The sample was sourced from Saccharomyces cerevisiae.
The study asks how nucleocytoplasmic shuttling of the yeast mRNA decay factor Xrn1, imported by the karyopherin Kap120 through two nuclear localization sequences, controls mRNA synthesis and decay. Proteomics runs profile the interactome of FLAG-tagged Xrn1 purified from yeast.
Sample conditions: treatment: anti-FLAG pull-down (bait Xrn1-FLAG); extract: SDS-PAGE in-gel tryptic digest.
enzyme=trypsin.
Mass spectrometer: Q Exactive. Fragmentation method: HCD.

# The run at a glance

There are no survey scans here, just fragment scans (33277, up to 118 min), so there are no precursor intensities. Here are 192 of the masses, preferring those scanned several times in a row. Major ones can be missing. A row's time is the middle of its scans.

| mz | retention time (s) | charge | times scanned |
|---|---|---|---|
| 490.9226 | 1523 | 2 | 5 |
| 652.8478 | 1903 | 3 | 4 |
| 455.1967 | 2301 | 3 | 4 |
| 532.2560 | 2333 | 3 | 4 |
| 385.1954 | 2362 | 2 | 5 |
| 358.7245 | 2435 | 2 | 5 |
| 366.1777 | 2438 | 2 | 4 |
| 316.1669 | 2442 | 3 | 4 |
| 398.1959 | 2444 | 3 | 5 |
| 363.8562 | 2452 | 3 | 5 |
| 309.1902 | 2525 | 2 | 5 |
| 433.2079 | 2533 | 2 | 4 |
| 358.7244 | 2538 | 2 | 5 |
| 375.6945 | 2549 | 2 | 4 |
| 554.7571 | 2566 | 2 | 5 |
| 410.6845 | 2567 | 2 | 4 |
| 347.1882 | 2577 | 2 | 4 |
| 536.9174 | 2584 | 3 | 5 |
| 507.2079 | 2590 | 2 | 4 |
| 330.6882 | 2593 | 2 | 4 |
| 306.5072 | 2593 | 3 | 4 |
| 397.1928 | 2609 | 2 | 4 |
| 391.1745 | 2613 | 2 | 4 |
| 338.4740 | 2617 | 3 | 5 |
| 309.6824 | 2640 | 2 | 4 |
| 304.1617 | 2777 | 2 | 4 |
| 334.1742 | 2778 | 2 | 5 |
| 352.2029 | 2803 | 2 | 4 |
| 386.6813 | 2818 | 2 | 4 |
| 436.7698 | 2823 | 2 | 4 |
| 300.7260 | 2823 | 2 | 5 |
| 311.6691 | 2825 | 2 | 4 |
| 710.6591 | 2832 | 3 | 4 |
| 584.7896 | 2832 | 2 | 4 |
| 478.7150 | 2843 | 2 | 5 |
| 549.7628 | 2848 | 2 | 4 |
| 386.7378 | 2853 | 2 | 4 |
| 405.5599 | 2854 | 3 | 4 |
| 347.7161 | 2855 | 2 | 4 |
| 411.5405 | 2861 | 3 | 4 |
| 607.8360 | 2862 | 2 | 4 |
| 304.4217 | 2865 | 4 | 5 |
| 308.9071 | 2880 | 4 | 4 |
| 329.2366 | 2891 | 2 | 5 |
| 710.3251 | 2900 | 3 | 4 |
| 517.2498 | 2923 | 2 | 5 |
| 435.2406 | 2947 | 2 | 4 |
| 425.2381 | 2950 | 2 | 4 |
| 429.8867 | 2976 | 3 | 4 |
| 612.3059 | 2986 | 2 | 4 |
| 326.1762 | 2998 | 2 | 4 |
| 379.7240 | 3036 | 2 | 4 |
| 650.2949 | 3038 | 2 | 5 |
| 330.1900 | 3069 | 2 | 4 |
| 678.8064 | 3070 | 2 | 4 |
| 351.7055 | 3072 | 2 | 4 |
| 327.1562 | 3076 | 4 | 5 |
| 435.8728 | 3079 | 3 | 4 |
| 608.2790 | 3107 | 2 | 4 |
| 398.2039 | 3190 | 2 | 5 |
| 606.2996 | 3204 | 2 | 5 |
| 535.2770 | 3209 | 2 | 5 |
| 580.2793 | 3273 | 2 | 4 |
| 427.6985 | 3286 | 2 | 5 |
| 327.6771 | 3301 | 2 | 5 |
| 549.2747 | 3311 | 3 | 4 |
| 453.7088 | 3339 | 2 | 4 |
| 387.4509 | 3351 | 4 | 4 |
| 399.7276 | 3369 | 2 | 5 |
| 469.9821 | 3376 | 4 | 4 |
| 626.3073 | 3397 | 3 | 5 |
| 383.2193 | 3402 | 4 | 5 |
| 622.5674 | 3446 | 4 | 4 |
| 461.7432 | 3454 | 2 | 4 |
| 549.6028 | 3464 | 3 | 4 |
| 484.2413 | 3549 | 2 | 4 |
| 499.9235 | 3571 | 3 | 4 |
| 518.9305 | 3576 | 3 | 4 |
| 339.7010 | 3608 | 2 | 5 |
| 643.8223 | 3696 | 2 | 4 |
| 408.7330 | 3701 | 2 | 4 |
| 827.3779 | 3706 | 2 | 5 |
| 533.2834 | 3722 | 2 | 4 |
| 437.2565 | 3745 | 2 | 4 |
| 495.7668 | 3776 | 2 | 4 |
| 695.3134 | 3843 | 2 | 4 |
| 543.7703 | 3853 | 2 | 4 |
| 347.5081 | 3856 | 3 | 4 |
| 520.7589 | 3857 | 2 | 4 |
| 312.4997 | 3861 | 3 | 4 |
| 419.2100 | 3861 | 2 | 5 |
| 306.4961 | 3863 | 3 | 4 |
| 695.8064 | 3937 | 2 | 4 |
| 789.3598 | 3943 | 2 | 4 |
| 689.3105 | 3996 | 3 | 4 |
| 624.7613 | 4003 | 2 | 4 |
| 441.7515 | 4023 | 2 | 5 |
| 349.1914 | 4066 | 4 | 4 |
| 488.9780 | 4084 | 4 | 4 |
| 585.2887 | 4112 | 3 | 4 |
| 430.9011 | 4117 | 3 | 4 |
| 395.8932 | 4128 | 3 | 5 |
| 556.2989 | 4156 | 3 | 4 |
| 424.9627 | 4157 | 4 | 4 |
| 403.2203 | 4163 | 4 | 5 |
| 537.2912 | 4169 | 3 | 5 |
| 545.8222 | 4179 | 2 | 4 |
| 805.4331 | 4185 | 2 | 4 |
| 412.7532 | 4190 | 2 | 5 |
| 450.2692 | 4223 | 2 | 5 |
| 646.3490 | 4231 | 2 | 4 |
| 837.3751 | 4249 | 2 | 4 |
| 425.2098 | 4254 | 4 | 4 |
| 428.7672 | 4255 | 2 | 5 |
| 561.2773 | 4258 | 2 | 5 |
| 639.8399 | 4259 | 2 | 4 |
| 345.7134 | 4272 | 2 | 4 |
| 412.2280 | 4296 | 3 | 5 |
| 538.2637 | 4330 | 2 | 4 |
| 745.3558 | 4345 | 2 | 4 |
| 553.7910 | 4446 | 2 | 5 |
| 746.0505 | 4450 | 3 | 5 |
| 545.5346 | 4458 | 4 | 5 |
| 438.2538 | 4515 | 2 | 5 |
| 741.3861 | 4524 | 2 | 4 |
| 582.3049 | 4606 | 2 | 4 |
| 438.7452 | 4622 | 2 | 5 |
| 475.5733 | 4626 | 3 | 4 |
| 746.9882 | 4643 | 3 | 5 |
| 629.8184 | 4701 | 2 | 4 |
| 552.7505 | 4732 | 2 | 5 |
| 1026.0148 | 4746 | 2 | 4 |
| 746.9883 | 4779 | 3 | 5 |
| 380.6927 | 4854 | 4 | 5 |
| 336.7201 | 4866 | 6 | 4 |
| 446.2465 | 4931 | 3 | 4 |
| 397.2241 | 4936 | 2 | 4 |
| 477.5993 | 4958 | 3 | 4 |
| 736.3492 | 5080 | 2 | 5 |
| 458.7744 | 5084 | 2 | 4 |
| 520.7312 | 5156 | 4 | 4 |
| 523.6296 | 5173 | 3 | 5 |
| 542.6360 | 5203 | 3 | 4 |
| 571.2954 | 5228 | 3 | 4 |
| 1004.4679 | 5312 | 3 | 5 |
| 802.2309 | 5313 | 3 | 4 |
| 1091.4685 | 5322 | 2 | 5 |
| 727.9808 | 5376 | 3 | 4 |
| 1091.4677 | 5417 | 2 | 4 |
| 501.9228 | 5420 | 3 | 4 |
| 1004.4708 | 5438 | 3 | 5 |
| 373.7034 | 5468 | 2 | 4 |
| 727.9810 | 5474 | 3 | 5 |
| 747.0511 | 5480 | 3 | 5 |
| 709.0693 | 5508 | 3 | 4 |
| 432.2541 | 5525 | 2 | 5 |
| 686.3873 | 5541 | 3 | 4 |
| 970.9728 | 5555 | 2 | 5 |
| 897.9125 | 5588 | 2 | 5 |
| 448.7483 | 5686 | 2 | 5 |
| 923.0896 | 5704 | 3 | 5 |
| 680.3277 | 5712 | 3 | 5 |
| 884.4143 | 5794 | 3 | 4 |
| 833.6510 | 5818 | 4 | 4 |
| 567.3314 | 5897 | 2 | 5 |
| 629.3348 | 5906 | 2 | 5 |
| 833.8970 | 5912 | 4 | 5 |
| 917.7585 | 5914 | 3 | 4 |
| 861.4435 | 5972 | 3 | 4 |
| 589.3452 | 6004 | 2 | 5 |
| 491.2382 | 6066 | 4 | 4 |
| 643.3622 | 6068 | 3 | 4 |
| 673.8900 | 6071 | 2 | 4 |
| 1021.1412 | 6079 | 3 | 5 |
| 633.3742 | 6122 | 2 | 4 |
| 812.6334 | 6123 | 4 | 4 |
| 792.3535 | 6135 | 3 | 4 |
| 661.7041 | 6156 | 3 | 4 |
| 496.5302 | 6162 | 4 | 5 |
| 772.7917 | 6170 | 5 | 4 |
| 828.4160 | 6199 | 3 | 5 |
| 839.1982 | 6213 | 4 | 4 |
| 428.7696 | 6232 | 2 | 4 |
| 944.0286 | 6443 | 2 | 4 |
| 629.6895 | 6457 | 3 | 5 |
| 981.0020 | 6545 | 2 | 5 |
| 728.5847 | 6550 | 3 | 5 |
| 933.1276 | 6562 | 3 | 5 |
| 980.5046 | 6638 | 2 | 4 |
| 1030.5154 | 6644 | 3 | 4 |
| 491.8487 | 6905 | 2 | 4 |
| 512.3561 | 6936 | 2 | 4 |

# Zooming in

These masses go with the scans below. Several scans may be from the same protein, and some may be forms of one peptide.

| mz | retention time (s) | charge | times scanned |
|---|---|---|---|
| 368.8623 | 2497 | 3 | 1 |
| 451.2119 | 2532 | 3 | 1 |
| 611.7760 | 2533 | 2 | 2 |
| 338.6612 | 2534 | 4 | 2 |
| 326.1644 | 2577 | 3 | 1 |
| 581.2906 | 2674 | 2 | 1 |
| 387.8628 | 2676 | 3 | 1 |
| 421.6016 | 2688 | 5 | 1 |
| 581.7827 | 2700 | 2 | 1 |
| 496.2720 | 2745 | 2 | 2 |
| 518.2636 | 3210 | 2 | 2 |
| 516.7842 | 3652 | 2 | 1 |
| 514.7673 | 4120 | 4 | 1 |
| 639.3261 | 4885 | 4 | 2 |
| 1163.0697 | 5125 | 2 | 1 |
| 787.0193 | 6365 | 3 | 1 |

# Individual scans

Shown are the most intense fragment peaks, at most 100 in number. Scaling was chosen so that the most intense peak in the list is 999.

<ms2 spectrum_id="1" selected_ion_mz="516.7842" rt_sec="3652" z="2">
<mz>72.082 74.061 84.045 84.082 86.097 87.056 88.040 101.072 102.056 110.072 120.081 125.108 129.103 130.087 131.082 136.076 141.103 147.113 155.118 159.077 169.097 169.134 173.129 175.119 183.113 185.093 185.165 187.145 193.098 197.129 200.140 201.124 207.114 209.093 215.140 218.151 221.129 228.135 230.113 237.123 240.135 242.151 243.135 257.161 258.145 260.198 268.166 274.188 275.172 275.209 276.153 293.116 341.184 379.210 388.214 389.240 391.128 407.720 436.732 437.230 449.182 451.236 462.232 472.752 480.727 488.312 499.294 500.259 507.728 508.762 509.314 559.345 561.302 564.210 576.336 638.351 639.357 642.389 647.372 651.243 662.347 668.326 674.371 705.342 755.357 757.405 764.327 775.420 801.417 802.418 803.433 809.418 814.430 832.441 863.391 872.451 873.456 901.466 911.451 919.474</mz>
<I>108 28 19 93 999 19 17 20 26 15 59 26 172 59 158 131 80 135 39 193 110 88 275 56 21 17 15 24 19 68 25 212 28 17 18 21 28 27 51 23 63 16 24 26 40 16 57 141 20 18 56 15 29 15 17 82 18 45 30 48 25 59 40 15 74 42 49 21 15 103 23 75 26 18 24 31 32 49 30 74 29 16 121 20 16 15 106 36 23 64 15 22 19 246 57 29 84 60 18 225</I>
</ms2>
Best hit: LSGTN[+0.9840]AVLEK
Probability: 99%
Peaks accounted for: 72.082 -> imm V | 74.061 -> imm T | 84.045 -> imm E-H2O | 84.082 -> imm K-NH3 | 86.097 -> imm L/I | 102.056 -> imm E | 129.103 -> y1-H2O | 130.087 -> y1-NH3 | 131.082 -> int. GT-CO | 147.113 -> y1 | 159.077 -> int. GT | 173.129 -> a2 | 183.113 -> b2-H2O | 201.124 -> b2 | 215.140 -> int. LE-CO | 240.135 -> b3-H2O | 243.135 -> int. LE | 258.145 -> b3 | 276.153 -> y2 | 341.184 -> b4-H2O | 379.210 -> y7-H2O++ | 388.214 -> y7++ | 389.240 -> y3 | 407.720 -> y8-H2O++ | 451.236 -> y9-H2O++ | 488.312 -> y4 | 559.345 -> y5 | 674.371 -> y6 | 757.405 -> b8 | 775.420 -> y7 | 814.430 -> y8-H2O | 832.441 -> y8 | 901.466 -> y9-H2O | 919.474 -> y9

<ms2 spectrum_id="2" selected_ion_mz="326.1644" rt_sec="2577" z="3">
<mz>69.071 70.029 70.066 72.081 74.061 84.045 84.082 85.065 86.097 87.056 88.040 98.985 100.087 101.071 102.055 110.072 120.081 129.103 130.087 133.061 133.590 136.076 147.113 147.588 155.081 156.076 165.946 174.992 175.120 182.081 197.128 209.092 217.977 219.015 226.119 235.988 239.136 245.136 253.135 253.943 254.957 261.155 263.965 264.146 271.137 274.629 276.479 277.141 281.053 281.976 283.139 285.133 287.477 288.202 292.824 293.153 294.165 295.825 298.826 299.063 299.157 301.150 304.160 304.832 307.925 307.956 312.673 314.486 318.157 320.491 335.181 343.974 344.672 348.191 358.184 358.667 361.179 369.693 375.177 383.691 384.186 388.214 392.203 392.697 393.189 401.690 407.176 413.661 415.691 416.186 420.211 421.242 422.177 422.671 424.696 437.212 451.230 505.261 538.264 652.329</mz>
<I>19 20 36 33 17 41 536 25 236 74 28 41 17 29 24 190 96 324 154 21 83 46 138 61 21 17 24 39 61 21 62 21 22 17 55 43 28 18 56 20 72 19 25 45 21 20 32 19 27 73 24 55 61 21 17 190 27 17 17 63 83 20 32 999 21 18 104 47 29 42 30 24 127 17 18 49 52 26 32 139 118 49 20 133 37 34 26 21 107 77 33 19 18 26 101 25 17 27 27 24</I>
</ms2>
Best hit: HRM[+15.9949]QFNK
Probability: 95%
Peaks accounted for: 74.061 -> y1++ | 84.045 -> imm Q-NH3 | 84.082 -> imm K-NH3 | 87.056 -> imm N | 101.071 -> imm Q | 110.072 -> imm H | 120.081 -> imm F | 129.103 -> y1-H2O | 130.087 -> y1-NH3 | 147.113 -> y1 | 147.588 -> b2++ | 261.155 -> y2 | 277.141 -> b2-NH3 | 285.133 -> b4++ | 294.165 -> b2 | 304.832 -> precursor-CH4SO+++ | 320.491 -> precursor-NH3+++ | 358.667 -> b5++ | 388.214 -> y6-CH4SO++ | 407.176 -> b6-NH3++ | 415.691 -> b6++ | 420.211 -> y6++ | 505.261 -> b4-CH4SO | 652.329 -> b5-CH4SO

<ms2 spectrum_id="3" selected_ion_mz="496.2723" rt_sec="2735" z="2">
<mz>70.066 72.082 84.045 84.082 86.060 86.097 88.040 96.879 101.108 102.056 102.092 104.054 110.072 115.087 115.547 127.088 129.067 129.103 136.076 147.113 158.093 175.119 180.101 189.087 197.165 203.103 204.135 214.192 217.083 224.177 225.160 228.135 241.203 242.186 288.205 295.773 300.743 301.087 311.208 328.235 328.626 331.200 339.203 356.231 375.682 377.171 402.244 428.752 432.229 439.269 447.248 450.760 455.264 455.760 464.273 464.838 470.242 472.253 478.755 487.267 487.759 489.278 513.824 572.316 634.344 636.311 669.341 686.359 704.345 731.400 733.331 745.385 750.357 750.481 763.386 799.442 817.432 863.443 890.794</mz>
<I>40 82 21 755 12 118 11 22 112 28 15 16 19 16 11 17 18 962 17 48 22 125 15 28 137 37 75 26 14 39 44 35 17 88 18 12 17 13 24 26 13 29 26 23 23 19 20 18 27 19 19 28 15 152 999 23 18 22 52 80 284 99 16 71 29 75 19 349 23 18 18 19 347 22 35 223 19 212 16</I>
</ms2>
Best hit: KLNM[+15.9949]SNIR
Probability: 99%
Peaks accounted for: 84.082 -> imm K-NH3 | 86.097 -> imm L/I | 101.108 -> a1 | 104.054 -> imm M | 158.093 -> y1-NH3 | 175.119 -> y1 | 214.192 -> a2 | 224.177 -> b2-H2O | 225.160 -> b2-NH3 | 242.186 -> b2 | 288.205 -> y2 | 328.235 -> a3 | 339.203 -> b3-NH3 | 356.231 -> b3 | 375.682 -> y6++ | 402.244 -> y3 | 432.229 -> y7++ | 439.269 -> b4-CH4SO | 464.273 -> precursor-CH4SO++ | 472.253 -> y4-NH3 | 487.267 -> precursor-H2O++ | 487.759 -> precursor-NH3++ | 489.278 -> y4 | 572.316 -> y5-CH4SO | 636.311 -> y5 | 686.359 -> y6-CH4SO | 704.345 -> b6 | 733.331 -> y6-NH3 | 750.357 -> y6 | 799.442 -> y7-CH4SO | 817.432 -> b7 | 863.443 -> y7

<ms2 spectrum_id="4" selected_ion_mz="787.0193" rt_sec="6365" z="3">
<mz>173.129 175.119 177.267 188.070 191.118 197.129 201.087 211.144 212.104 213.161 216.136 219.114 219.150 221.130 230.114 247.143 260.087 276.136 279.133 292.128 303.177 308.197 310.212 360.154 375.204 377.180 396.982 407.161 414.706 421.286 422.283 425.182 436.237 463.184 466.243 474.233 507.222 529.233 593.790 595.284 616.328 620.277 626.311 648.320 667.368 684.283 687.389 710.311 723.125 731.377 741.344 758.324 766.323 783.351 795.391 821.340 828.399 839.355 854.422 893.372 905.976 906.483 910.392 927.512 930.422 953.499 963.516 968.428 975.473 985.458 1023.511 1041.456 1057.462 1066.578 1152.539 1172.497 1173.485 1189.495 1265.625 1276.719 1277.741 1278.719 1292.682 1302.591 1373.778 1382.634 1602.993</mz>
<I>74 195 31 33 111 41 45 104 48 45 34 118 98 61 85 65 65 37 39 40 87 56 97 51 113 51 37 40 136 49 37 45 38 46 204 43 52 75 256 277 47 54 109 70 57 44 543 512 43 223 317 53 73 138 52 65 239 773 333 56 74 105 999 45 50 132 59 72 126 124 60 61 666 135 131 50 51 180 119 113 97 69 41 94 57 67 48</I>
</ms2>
Best hit: VFQMNYFSDGLFAEDEYQR
Probability: 99%
Peaks accounted for: 175.119 -> y1 | 191.118 -> int. FA-CO | 201.087 -> int. AE | 219.114 -> int. FA | 219.150 -> a2 | 247.143 -> b2 | 260.087 -> int. SDG | 276.136 -> int. FQ | 292.128 -> int. YQ | 303.177 -> y2 | 375.204 -> b3 | 425.182 -> int. NYF | 463.184 -> int. FAED | 466.243 -> y3 | 529.233 -> y8++ | 595.284 -> y4 | 710.311 -> y5 | 766.323 -> b6-NH3 | 783.351 -> b6 | 821.340 -> y6-H2O | 839.355 -> y6 | 893.372 -> y7-NH3 | 910.392 -> y7 | 930.422 -> b7 | 1057.462 -> y8 | 1152.539 -> y9-H2O | 1189.495 -> b10 | 1302.591 -> b11

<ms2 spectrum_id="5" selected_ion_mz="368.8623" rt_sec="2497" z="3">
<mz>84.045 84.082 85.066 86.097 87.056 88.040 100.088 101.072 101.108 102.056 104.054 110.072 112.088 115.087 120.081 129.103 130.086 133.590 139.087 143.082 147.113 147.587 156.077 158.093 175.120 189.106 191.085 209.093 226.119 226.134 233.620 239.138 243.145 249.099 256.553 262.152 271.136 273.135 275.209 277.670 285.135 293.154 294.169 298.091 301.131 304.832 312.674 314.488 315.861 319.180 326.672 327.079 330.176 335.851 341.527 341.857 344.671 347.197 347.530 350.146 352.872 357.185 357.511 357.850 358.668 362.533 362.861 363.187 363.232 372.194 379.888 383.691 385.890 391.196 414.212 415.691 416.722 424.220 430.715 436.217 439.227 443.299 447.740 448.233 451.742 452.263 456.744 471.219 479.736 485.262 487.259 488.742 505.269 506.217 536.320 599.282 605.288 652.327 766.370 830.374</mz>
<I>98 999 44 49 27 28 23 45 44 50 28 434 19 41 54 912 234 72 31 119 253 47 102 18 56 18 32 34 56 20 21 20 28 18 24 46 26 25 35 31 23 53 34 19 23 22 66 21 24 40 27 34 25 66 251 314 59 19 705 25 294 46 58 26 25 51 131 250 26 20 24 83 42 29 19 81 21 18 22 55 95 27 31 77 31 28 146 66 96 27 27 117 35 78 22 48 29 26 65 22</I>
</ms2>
Against scan 2, this peptide measures about 128.09 Da heavier. The peaks in common include scan 2's b2, b2++, b4++, b5++, b6++ and y1.
Best hit: HRM[+15.9949]QFNKK
Probability: 95%
Peaks accounted for: 84.045 -> imm Q-NH3 | 84.082 -> imm K-NH3 | 87.056 -> imm N | 101.072 -> imm Q | 101.108 -> imm K | 104.054 -> imm M | 110.072 -> imm H | 112.088 -> imm R-NH3 | 120.081 -> imm F | 129.103 -> y1-H2O | 130.086 -> y1-NH3 | 147.113 -> y1 | 147.587 -> b2++ | 275.209 -> y2 | 285.135 -> b4++ | 294.169 -> b2 | 347.530 -> precursor-CH4SO+++ | 358.668 -> b5++ | 362.861 -> precursor-H2O+++ | 363.187 -> precursor-NH3+++ | 415.691 -> b6++ | 479.736 -> b7++ | 536.320 -> y4 | 766.370 -> b6-CH4SO | 830.374 -> b6

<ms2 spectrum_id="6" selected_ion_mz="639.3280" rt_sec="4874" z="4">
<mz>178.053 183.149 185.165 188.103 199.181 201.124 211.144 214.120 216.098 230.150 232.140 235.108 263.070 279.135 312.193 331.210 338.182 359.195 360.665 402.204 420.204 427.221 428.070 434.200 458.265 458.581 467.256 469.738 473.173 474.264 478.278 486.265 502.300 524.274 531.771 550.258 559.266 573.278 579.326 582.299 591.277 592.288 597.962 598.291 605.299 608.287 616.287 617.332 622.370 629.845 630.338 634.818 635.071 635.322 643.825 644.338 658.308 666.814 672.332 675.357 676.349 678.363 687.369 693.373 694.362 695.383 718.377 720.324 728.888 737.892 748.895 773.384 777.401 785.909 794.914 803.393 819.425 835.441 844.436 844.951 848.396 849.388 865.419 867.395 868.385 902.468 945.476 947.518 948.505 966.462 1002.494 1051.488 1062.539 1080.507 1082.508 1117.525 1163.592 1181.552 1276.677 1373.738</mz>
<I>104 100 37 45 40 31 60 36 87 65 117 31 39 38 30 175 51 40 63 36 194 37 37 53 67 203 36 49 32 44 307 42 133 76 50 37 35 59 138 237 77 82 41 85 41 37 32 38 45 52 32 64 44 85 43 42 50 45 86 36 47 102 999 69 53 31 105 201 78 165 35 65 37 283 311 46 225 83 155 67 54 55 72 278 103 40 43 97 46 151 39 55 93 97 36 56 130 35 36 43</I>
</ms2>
Best hit: TKEVM[+15.9949]DFVNTPLTDKTTDEVVR
Probability: 90%
Peaks accounted for: 183.149 -> int. PL-CO | 188.103 -> int. NT-CO | 211.144 -> int. PL | 214.120 -> int. VN | 216.098 -> int. NT | 230.150 -> b2 | 263.070 -> int. M[+15.9949]D | 312.193 -> int. TPL | 359.195 -> b3 | 360.665 -> b6++ | 427.221 -> int. PLTD | 434.200 -> b7++ | 458.265 -> b4 | 458.581 -> y12+++ | 474.264 -> y8++ | 502.300 -> y4 | 531.771 -> y9++ | 582.299 -> y10++ | 591.277 -> b10++ | 605.299 -> b5 | 617.332 -> y5 | 629.845 -> y11-H2O++ | 634.818 -> precursor-H2O++++ | 635.071 -> precursor-NH3++++ | 635.322 -> precursor-NH3++++ 13C | 678.363 -> y12-H2O++ | 687.369 -> y12++ | 718.377 -> y6 | 720.324 -> b6 | 728.888 -> y13-H2O++ | 737.892 -> y13++ | 785.909 -> y14-H2O++ | 794.914 -> y14++ | 803.393 -> b7-CH4SO | 819.425 -> y7 | 835.441 -> y15-H2O++ | 849.388 -> b7-H2O | 867.395 -> b7 | 902.468 -> b8-CH4SO | 947.518 -> y8 | 966.462 -> b8 | 1062.539 -> y9 | 1080.507 -> b9 | 1082.508 -> b19-H2O++ | 1163.592 -> y10 | 1181.552 -> b10 | 1276.677 -> y11 | 1373.738 -> y12

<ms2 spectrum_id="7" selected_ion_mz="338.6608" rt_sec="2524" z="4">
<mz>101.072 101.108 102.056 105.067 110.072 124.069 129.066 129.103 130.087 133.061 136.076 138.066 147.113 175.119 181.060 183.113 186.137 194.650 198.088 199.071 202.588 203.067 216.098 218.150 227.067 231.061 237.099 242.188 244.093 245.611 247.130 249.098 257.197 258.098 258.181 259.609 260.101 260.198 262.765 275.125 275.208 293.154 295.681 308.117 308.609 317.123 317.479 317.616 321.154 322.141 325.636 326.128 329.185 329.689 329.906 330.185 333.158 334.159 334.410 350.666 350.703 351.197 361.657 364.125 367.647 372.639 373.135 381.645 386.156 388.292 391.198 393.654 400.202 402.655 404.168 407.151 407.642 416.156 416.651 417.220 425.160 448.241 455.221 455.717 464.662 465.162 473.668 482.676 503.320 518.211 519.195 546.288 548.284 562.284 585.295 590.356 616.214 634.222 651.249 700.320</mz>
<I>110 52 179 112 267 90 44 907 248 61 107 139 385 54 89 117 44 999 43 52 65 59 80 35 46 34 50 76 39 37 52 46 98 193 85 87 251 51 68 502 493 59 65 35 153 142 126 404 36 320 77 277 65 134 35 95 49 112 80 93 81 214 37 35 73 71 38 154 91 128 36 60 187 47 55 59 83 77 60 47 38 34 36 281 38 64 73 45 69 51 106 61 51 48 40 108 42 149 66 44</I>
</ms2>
Best hit: HHEN[+0.9840]DQSDIKK
Probability: 98%
Peaks accounted for: 101.072 -> imm Q | 101.108 -> imm K | 102.056 -> imm E | 110.072 -> imm H | 129.103 -> y1-H2O | 130.087 -> y1-NH3 | 138.066 -> b2++ | 147.113 -> y1 | 186.137 -> y3-NH3++ | 194.650 -> y3++ | 198.088 -> int. QS-H2O | 202.588 -> b3++ | 203.067 -> int. SD | 216.098 -> int. QS | 231.061 -> int. N[+0.9840]D | 242.188 -> int. IK | 244.093 -> int. DQ | 247.130 -> a2 | 257.197 -> y2-H2O | 258.181 -> y2-NH3 | 260.101 -> b4++ | 275.125 -> b2 | 275.208 -> y2 | 295.681 -> y5++ | 308.609 -> b5-H2O++ | 317.616 -> b5++ | 334.159 -> precursor-H2O++++ | 334.410 -> precursor-H2O++++ 13C | 350.703 -> y6-H2O++ | 351.197 -> y6-NH3++ | 372.639 -> b6-H2O++ | 373.135 -> b6-NH3++ | 381.645 -> b6++ | 386.156 -> b3-H2O | 388.292 -> y3 | 404.168 -> b3 | 416.156 -> b7-H2O++ | 416.651 -> b7-NH3++ | 417.220 -> y7++ | 425.160 -> b7++ | 473.668 -> b8-H2O++ | 482.676 -> b8++ | 503.320 -> y4 | 519.195 -> b4 | 590.356 -> y5 | 616.214 -> b5-H2O | 634.222 -> b5

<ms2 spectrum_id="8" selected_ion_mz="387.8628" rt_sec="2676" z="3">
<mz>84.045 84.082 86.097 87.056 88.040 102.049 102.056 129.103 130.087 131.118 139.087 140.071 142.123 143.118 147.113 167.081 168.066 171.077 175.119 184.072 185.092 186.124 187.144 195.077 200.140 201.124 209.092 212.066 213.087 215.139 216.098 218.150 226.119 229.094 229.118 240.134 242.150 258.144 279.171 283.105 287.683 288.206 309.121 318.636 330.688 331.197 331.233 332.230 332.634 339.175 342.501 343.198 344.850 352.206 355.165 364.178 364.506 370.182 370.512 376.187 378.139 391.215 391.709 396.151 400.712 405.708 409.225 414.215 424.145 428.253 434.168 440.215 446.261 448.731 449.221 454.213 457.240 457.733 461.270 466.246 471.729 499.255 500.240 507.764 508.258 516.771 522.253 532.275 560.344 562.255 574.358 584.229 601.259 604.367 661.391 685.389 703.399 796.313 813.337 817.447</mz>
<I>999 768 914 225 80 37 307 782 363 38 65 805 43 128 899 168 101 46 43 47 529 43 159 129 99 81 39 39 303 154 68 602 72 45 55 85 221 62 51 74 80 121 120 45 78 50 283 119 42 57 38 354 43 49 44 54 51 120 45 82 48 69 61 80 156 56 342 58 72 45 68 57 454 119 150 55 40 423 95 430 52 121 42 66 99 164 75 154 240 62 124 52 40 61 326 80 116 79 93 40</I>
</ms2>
Best hit: ETNNEKDIAK
Probability: 99%
Peaks accounted for: 84.045 -> imm E-H2O | 84.082 -> imm K-NH3 | 86.097 -> imm L/I | 87.056 -> imm N | 88.040 -> imm D | 102.056 -> a1 | 129.103 -> y1-H2O | 130.087 -> y1-NH3 | 147.113 -> y1 | 200.140 -> y2-H2O | 201.124 -> y2-NH3 | 213.087 -> b2-H2O | 216.098 -> int. TN | 218.150 -> y2 | 229.094 -> int. NN | 229.118 -> int. DI | 240.134 -> int. EK-H2O | 258.144 -> int. EK | 279.171 -> y5-NH3++ | 287.683 -> y5++ | 331.233 -> y3 | 343.198 -> y6-H2O++ | 344.850 -> y9+++ | 352.206 -> y6++ | 400.712 -> y7-NH3++ | 409.225 -> y7++ | 428.253 -> y4-H2O | 446.261 -> y4 | 457.240 -> y8-H2O++ | 457.733 -> y8-NH3++ | 466.246 -> y8++ | 507.764 -> y9-H2O++ | 508.258 -> y9-NH3++ | 516.771 -> y9++ | 574.358 -> y5 | 685.389 -> y6-H2O | 703.399 -> y6 | 813.337 -> b7-H2O | 817.447 -> y7

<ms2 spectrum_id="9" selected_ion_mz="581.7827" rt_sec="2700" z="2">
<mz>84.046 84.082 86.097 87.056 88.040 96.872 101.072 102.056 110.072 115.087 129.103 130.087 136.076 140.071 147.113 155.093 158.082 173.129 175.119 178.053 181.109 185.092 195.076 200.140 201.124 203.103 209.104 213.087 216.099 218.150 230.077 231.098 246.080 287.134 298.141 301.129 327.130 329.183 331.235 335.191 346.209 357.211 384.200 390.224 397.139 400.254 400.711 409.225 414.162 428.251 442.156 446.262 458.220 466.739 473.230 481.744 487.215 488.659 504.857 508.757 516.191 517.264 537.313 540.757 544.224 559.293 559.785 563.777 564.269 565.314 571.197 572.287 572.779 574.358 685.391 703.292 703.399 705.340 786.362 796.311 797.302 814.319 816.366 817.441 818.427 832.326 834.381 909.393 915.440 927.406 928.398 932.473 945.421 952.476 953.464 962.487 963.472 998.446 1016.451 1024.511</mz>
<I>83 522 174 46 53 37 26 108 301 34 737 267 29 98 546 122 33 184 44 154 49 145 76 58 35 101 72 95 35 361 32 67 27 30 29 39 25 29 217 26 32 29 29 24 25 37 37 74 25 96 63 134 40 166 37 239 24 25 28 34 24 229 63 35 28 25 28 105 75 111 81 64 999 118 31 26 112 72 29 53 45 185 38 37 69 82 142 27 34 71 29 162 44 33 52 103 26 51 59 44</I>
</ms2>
Relative to scan 8, this peptide measures about 0.98 Da heavier. Recurring here: that scan's y1, y2, y3, y4, y5 and y6. Shifted by that mass, divided by the ion's charge: scan 8's y7 to 818.427, y8++ to 466.739, y9++ to 517.264.
Best hit: ETNN[+0.9840]EKDIAK
Probability: 85%
Lower-ranked matches: ETN[+0.9840]NEKDIAK (10%)
Localization is not certain.
Peaks accounted for (best match): 84.046 -> imm E-H2O | 84.082 -> imm K-NH3 | 86.097 -> imm L/I | 87.056 -> imm N | 88.040 -> imm D | 102.056 -> a1 | 129.103 -> y1-H2O | 130.087 -> y1-NH3 | 147.113 -> y1 | 200.140 -> y2-H2O | 201.124 -> y2-NH3 | 203.103 -> a2 | 213.087 -> b2-H2O | 216.099 -> int. TN | 218.150 -> y2 | 230.077 -> int. NN[+0.9840] | 231.098 -> b2 | 327.130 -> b3-H2O | 331.235 -> y3 | 400.711 -> y7-H2O++ | 428.251 -> y4-H2O | 442.156 -> b4-H2O | 446.262 -> y4 | 466.739 -> y8++ | 487.215 -> int. NN[+0.9840]EK | 517.264 -> y9++ | 571.197 -> b5-H2O | 572.779 -> precursor-H2O++ | 574.358 -> y5 | 685.391 -> y6-H2O | 703.399 -> y6 | 814.319 -> b7-H2O | 818.427 -> y7 | 832.326 -> b7 | 915.440 -> y8-NH3 | 927.406 -> b8-H2O | 928.398 -> b8-NH3 | 932.473 -> y8 | 945.421 -> b8 | 998.446 -> b9-H2O | 1016.451 -> b9

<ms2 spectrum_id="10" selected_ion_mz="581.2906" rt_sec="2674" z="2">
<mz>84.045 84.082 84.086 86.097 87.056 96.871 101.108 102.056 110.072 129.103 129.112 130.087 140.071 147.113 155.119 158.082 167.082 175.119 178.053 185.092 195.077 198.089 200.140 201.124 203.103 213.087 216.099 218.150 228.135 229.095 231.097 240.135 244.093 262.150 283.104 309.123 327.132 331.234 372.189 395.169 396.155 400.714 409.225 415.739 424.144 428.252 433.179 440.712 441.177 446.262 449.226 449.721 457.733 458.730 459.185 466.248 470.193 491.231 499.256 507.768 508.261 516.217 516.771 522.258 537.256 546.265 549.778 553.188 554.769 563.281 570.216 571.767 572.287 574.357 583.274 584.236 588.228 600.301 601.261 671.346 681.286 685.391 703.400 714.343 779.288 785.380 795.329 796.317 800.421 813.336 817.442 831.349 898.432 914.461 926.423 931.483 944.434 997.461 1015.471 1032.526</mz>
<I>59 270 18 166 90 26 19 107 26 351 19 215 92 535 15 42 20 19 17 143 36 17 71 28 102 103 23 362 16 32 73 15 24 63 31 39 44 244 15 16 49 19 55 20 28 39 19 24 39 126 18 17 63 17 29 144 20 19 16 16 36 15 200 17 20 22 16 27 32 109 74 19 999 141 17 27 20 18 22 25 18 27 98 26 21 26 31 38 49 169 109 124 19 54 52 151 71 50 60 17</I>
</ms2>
The same neutral mass as scan 8, in a different charge state and at about the same time. Shared peaks include scan 8's y3, y4, y5, y6, y7, y7++, y8++ and y9++.
Best hit: ETNNEKDIAK
Probability: 99%
Peaks accounted for: 84.045 -> imm E-H2O | 84.082 -> imm K-NH3 | 86.097 -> imm L/I | 87.056 -> imm N | 101.108 -> imm K | 102.056 -> a1 | 129.103 -> y1-H2O | 130.087 -> y1-NH3 | 147.113 -> y1 | 198.089 -> int. TN-H2O | 200.140 -> y2-H2O | 201.124 -> y2-NH3 | 203.103 -> a2 | 213.087 -> b2-H2O | 216.099 -> int. TN | 218.150 -> y2 | 229.095 -> int. NN | 231.097 -> b2 | 244.093 -> int. NE | 327.132 -> b3-H2O | 331.234 -> y3 | 372.189 -> int. NEK | 400.714 -> y7-NH3++ | 409.225 -> y7++ | 428.252 -> y4-H2O | 441.177 -> b4-H2O | 446.262 -> y4 | 457.733 -> y8-NH3++ | 459.185 -> b4 | 466.248 -> y8++ | 507.768 -> y9-H2O++ | 508.261 -> y9-NH3++ | 516.771 -> y9++ | 570.216 -> b5-H2O | 572.287 -> precursor-H2O++ | 574.357 -> y5 | 588.228 -> b5 | 685.391 -> y6-H2O | 703.400 -> y6 | 800.421 -> y7-NH3 | 813.336 -> b7-H2O | 817.442 -> y7 | 831.349 -> b7 | 914.461 -> y8-NH3 | 926.423 -> b8-H2O | 931.483 -> y8 | 944.434 -> b8 | 997.461 -> b9-H2O | 1015.471 -> b9 | 1032.526 -> y9

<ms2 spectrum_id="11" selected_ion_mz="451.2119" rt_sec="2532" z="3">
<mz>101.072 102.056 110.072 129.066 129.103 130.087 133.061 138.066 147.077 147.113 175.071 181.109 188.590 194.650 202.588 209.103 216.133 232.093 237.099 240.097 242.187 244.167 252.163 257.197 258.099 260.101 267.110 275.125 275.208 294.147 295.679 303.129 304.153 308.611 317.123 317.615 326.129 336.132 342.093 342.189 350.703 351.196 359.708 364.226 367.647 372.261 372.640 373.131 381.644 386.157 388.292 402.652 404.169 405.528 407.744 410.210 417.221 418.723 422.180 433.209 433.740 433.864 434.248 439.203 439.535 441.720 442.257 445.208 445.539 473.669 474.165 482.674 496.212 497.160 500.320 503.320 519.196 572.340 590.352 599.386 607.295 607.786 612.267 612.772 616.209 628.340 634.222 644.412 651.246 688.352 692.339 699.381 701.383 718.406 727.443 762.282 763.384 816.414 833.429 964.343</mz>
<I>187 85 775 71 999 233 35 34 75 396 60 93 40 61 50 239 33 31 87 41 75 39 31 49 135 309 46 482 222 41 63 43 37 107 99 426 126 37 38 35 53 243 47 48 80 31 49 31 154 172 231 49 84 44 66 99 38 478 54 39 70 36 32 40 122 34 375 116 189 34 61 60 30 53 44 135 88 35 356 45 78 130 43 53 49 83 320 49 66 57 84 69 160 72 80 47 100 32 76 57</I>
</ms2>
The same neutral mass as scan 7, at another charge and at about the same time. Recurring here: scan 7's y1, y2, y3, y3++, y4, y5, y5++ and y7++.
Best hit: HHEN[+0.9840]DQSDIKK
Probability: 99%
Peaks accounted for: 101.072 -> imm Q | 102.056 -> imm E | 110.072 -> imm H | 129.103 -> y1-H2O | 130.087 -> y1-NH3 | 138.066 -> b2++ | 147.113 -> y1 | 194.650 -> y3++ | 202.588 -> b3++ | 242.187 -> int. IK | 252.163 -> y4++ | 257.197 -> y2-H2O | 260.101 -> b4++ | 267.110 -> int. HE | 275.125 -> b2 | 275.208 -> y2 | 295.679 -> y5++ | 308.611 -> b5-H2O++ | 317.615 -> b5++ | 350.703 -> y6-H2O++ | 351.196 -> y6-NH3++ | 359.708 -> y6++ | 372.640 -> b6-H2O++ | 373.131 -> b6-NH3++ | 381.644 -> b6++ | 386.157 -> b3-H2O | 388.292 -> y3 | 404.169 -> b3 | 405.528 -> y10+++ | 417.221 -> y7++ | 445.208 -> precursor-H2O+++ | 445.539 -> precursor-NH3+++ | 473.669 -> b8-H2O++ | 474.165 -> b8-NH3++ | 482.674 -> b8++ | 497.160 -> int. HEN[+0.9840]D | 503.320 -> y4 | 519.196 -> b4 | 572.340 -> y5-H2O | 590.352 -> y5 | 607.786 -> y10++ | 616.209 -> b5-H2O | 634.222 -> b5 | 701.383 -> y6-NH3 | 718.406 -> y6 | 762.282 -> b6 | 816.414 -> y7-NH3 | 833.429 -> y7 | 964.343 -> b8

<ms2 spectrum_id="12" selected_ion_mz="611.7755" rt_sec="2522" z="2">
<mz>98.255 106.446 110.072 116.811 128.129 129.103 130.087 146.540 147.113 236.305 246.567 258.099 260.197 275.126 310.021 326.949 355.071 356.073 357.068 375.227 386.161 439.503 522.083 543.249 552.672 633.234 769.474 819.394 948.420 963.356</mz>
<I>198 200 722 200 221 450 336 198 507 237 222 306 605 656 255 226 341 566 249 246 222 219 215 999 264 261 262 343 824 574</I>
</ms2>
Against scan 11, this peptide measures about 129.08 Da lighter. The peaks in common include scan 11's b2 and y1. Shifted by that mass, divided by the ion's charge: scan 11's y10++ to 543.249 (y9++ here).
Best hit: HHENDQSDIK
Probability: 99%
Peaks accounted for: 110.072 -> imm H | 129.103 -> y1-H2O | 130.087 -> y1-NH3 | 147.113 -> y1 | 260.197 -> y2 | 275.126 -> b2 | 375.227 -> y3 | 386.161 -> b3-H2O | 543.249 -> y9++ | 633.234 -> b5 | 819.394 -> y7 | 948.420 -> y8 | 963.356 -> b8

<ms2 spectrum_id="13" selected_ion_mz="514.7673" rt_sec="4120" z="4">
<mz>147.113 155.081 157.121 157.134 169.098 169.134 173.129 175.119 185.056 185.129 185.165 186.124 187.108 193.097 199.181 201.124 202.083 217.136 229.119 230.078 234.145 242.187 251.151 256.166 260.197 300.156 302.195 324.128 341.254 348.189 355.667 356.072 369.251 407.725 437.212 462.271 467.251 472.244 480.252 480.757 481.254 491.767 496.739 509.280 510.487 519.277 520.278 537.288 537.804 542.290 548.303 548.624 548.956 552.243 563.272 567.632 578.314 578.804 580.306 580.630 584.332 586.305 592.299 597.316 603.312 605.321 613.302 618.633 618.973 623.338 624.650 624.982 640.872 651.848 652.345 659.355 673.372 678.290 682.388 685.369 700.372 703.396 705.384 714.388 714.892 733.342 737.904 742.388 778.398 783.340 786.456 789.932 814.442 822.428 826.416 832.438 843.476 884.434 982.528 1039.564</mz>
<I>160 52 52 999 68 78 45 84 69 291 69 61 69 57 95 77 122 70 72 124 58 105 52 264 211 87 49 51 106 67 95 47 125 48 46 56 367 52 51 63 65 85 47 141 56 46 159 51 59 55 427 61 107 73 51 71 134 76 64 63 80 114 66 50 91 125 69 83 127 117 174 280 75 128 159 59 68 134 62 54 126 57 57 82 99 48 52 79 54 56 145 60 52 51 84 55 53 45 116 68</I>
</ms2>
Best hit: ALDNSQM[+15.9949]IKPSLH[+57.0215]SLSNK
Probability: 50%
Lower-ranked matches: ALDNSQM[+15.9949]IK[+57.0215]PSLHSLSNK (20%)
Localization is not certain.
Peaks accounted for (best match): 147.113 -> y1 | 157.134 -> a2 | 185.129 -> b2 | 300.156 -> b3 | 348.189 -> y3 | 519.277 -> y13+++ | 520.278 -> y9++ | 548.303 -> y5 | 584.332 -> y10++ | 586.305 -> y15+++ | 592.299 -> b11-H2O++ | 624.650 -> y16+++ | 624.982 -> y16+++ 13C | 640.872 -> y11++ | 682.388 -> y12-CH4SO++ | 705.384 -> y12-H2O++ | 714.388 -> y12++ | 714.892 -> y12++ 13C | 742.388 -> y6 | 1039.564 -> y9

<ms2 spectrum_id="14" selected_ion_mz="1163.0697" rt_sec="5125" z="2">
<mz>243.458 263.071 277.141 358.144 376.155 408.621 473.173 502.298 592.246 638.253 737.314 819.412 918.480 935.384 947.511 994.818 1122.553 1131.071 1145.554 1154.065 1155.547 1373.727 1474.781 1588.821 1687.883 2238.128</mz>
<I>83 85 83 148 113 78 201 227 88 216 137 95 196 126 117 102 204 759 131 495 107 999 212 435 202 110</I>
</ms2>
Against scan 6, this peptide measures about 229.16 Da lighter. The peaks in common include scan 6's y4, y7, y8 and y12. Shifted by that mass: scan 6's b7 to 638.253 (b5 here), b8 to 737.314 (b6 here).
Best hit: EVM[+15.9949]DFVNTPLTDKTTDEVVR
Probability: 90%
Peaks accounted for: 263.071 -> int. M[+15.9949]D | 358.144 -> b3-H2O | 376.155 -> b3 | 473.173 -> b4-H2O | 502.298 -> y4 | 638.253 -> b5 | 737.314 -> b6 | 819.412 -> y7 | 935.384 -> b8-NH3 | 947.511 -> y8 | 1131.071 -> precursor-CH4SO++ | 1154.065 -> precursor-H2O++ | 1373.727 -> y12 | 1474.781 -> y13 | 1588.821 -> y14 | 1687.883 -> y15

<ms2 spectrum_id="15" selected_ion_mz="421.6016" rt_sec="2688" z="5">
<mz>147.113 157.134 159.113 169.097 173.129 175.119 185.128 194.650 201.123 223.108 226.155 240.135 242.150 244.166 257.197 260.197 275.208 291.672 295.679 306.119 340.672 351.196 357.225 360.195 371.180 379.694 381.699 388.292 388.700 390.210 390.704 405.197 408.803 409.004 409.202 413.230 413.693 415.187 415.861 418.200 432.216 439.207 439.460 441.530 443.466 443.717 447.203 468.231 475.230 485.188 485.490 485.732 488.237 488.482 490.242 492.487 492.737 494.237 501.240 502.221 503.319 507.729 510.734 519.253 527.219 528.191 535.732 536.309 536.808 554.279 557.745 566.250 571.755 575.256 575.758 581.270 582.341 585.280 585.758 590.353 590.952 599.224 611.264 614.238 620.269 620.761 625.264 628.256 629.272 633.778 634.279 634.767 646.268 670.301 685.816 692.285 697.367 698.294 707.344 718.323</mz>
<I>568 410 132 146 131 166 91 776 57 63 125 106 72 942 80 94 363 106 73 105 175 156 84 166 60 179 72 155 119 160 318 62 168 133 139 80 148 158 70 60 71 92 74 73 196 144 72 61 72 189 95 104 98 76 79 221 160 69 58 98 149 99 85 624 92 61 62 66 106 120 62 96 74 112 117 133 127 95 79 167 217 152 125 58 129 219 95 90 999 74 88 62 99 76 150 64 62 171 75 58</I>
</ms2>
Against scan 7, the neutral mass is about 752.36 Da heavier. The peaks in common include that scan's y1, y2, y3, y3++, y4, y5 and y5++.
Best hit: M[+15.9949]SVYEKHHENDQSDIKK
Probability: 90%
Peaks accounted for: 147.113 -> y1 | 194.650 -> y3++ | 257.197 -> y2-H2O | 275.208 -> y2 | 295.679 -> y5++ | 351.196 -> y6-NH3++ | 388.292 -> y3 | 405.197 -> y10+++ | 408.803 -> precursor-CH4SO^5 | 409.004 -> precursor-CH4SO^5 13C | 409.202 -> precursor-CH4SO^5 13C2 | 418.200 -> precursor-NH3^5 | 503.319 -> y4 | 590.353 -> y5 | 590.952 -> y14+++

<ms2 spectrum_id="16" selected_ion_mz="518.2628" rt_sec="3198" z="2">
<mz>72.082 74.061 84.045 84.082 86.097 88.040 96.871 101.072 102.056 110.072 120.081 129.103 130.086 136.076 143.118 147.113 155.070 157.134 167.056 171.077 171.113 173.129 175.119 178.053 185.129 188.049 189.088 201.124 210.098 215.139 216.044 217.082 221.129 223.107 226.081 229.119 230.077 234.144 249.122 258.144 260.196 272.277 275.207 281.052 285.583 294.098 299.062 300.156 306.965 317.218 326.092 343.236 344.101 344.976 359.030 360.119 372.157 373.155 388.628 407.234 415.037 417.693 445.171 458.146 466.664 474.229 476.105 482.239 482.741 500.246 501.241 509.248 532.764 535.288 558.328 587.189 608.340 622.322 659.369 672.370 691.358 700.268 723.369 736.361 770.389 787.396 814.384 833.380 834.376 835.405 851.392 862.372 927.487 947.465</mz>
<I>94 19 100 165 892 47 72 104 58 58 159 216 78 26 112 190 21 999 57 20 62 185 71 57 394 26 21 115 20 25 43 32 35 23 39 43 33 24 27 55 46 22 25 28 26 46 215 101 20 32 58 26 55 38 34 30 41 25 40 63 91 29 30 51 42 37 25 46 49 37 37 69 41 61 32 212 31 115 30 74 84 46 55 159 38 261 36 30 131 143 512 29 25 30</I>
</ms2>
Best hit: ALDNSQM[+15.9949]IK
Probability: 99%
Peaks accounted for: 84.045 -> imm Q-NH3 | 84.082 -> imm K-NH3 | 86.097 -> imm L/I | 88.040 -> imm D | 101.072 -> imm Q | 129.103 -> y1-H2O | 130.086 -> y1-NH3 | 147.113 -> y1 | 157.134 -> a2 | 185.129 -> b2 | 201.124 -> int. LD-CO | 229.119 -> int. LD | 230.077 -> int. DN | 260.196 -> y2 | 300.156 -> b3 | 343.236 -> y3-CH4SO | 407.234 -> y3 | 417.693 -> y7-NH3++ | 474.229 -> y8-NH3++ | 482.741 -> y8++ | 509.248 -> precursor-H2O++ | 535.288 -> y4 | 558.328 -> y5-CH4SO | 622.322 -> y5 | 672.370 -> y6-CH4SO | 736.361 -> y6 | 787.396 -> y7-CH4SO | 833.380 -> y7-H2O | 834.376 -> y7-NH3 | 851.392 -> y7 | 947.465 -> y8-NH3

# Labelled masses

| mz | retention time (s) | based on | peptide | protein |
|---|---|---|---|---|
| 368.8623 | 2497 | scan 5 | HRM[+15.9949]QFNKK | RTF1 |
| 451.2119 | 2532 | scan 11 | HHEN[+0.9840]DQSDIKK | RTF1 |
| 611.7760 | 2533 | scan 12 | HHENDQSDIK | RTF1 |
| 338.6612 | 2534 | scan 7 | HHEN[+0.9840]DQSDIKK | RTF1 |
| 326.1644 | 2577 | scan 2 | HRM[+15.9949]QFNK | RTF1 |
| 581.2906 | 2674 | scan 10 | ETNNEKDIAK | RTF1 |
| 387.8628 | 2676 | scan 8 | ETNNEKDIAK | RTF1 |
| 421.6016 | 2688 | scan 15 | M[+15.9949]SVYEKHHENDQSDIKK | RTF1 |
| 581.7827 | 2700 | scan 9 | ETNN[+0.9840]EKDIAK (site uncertain) | RTF1 |
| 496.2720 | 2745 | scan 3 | KLNM[+15.9949]SNIR | RTF1 |
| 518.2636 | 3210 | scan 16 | ALDNSQM[+15.9949]IK | RTF1 |
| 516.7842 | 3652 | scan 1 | LSGTN[+0.9840]AVLEK | RTF1 |
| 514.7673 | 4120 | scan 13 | ALDNSQM[+15.9949]IKPSLH[+57.0215]SLSNK (uncertain) | RTF1, if the peptide is right |
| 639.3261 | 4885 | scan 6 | TKEVM[+15.9949]DFVNTPLTDKTTDEVVR | RTF1 |
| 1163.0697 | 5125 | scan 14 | EVM[+15.9949]DFVNTPLTDKTTDEVVR | RTF1 |
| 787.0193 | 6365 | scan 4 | VFQMNYFSDGLFAEDEYQR | RTF1 |

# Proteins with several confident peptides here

- Scans 1, 2, 3, 4, 5, 6, 7, 8, 9, 10, 11, 12, 14, 15 and 16: 12 peptides of RNA polymerase-associated protein RTF1 (RTF1, P53064). These scans cover residues 322-340, 344-352, 362-401, 413-422, 434-450 and 460-467 of its 558 residues. Scan 13 may belong here too.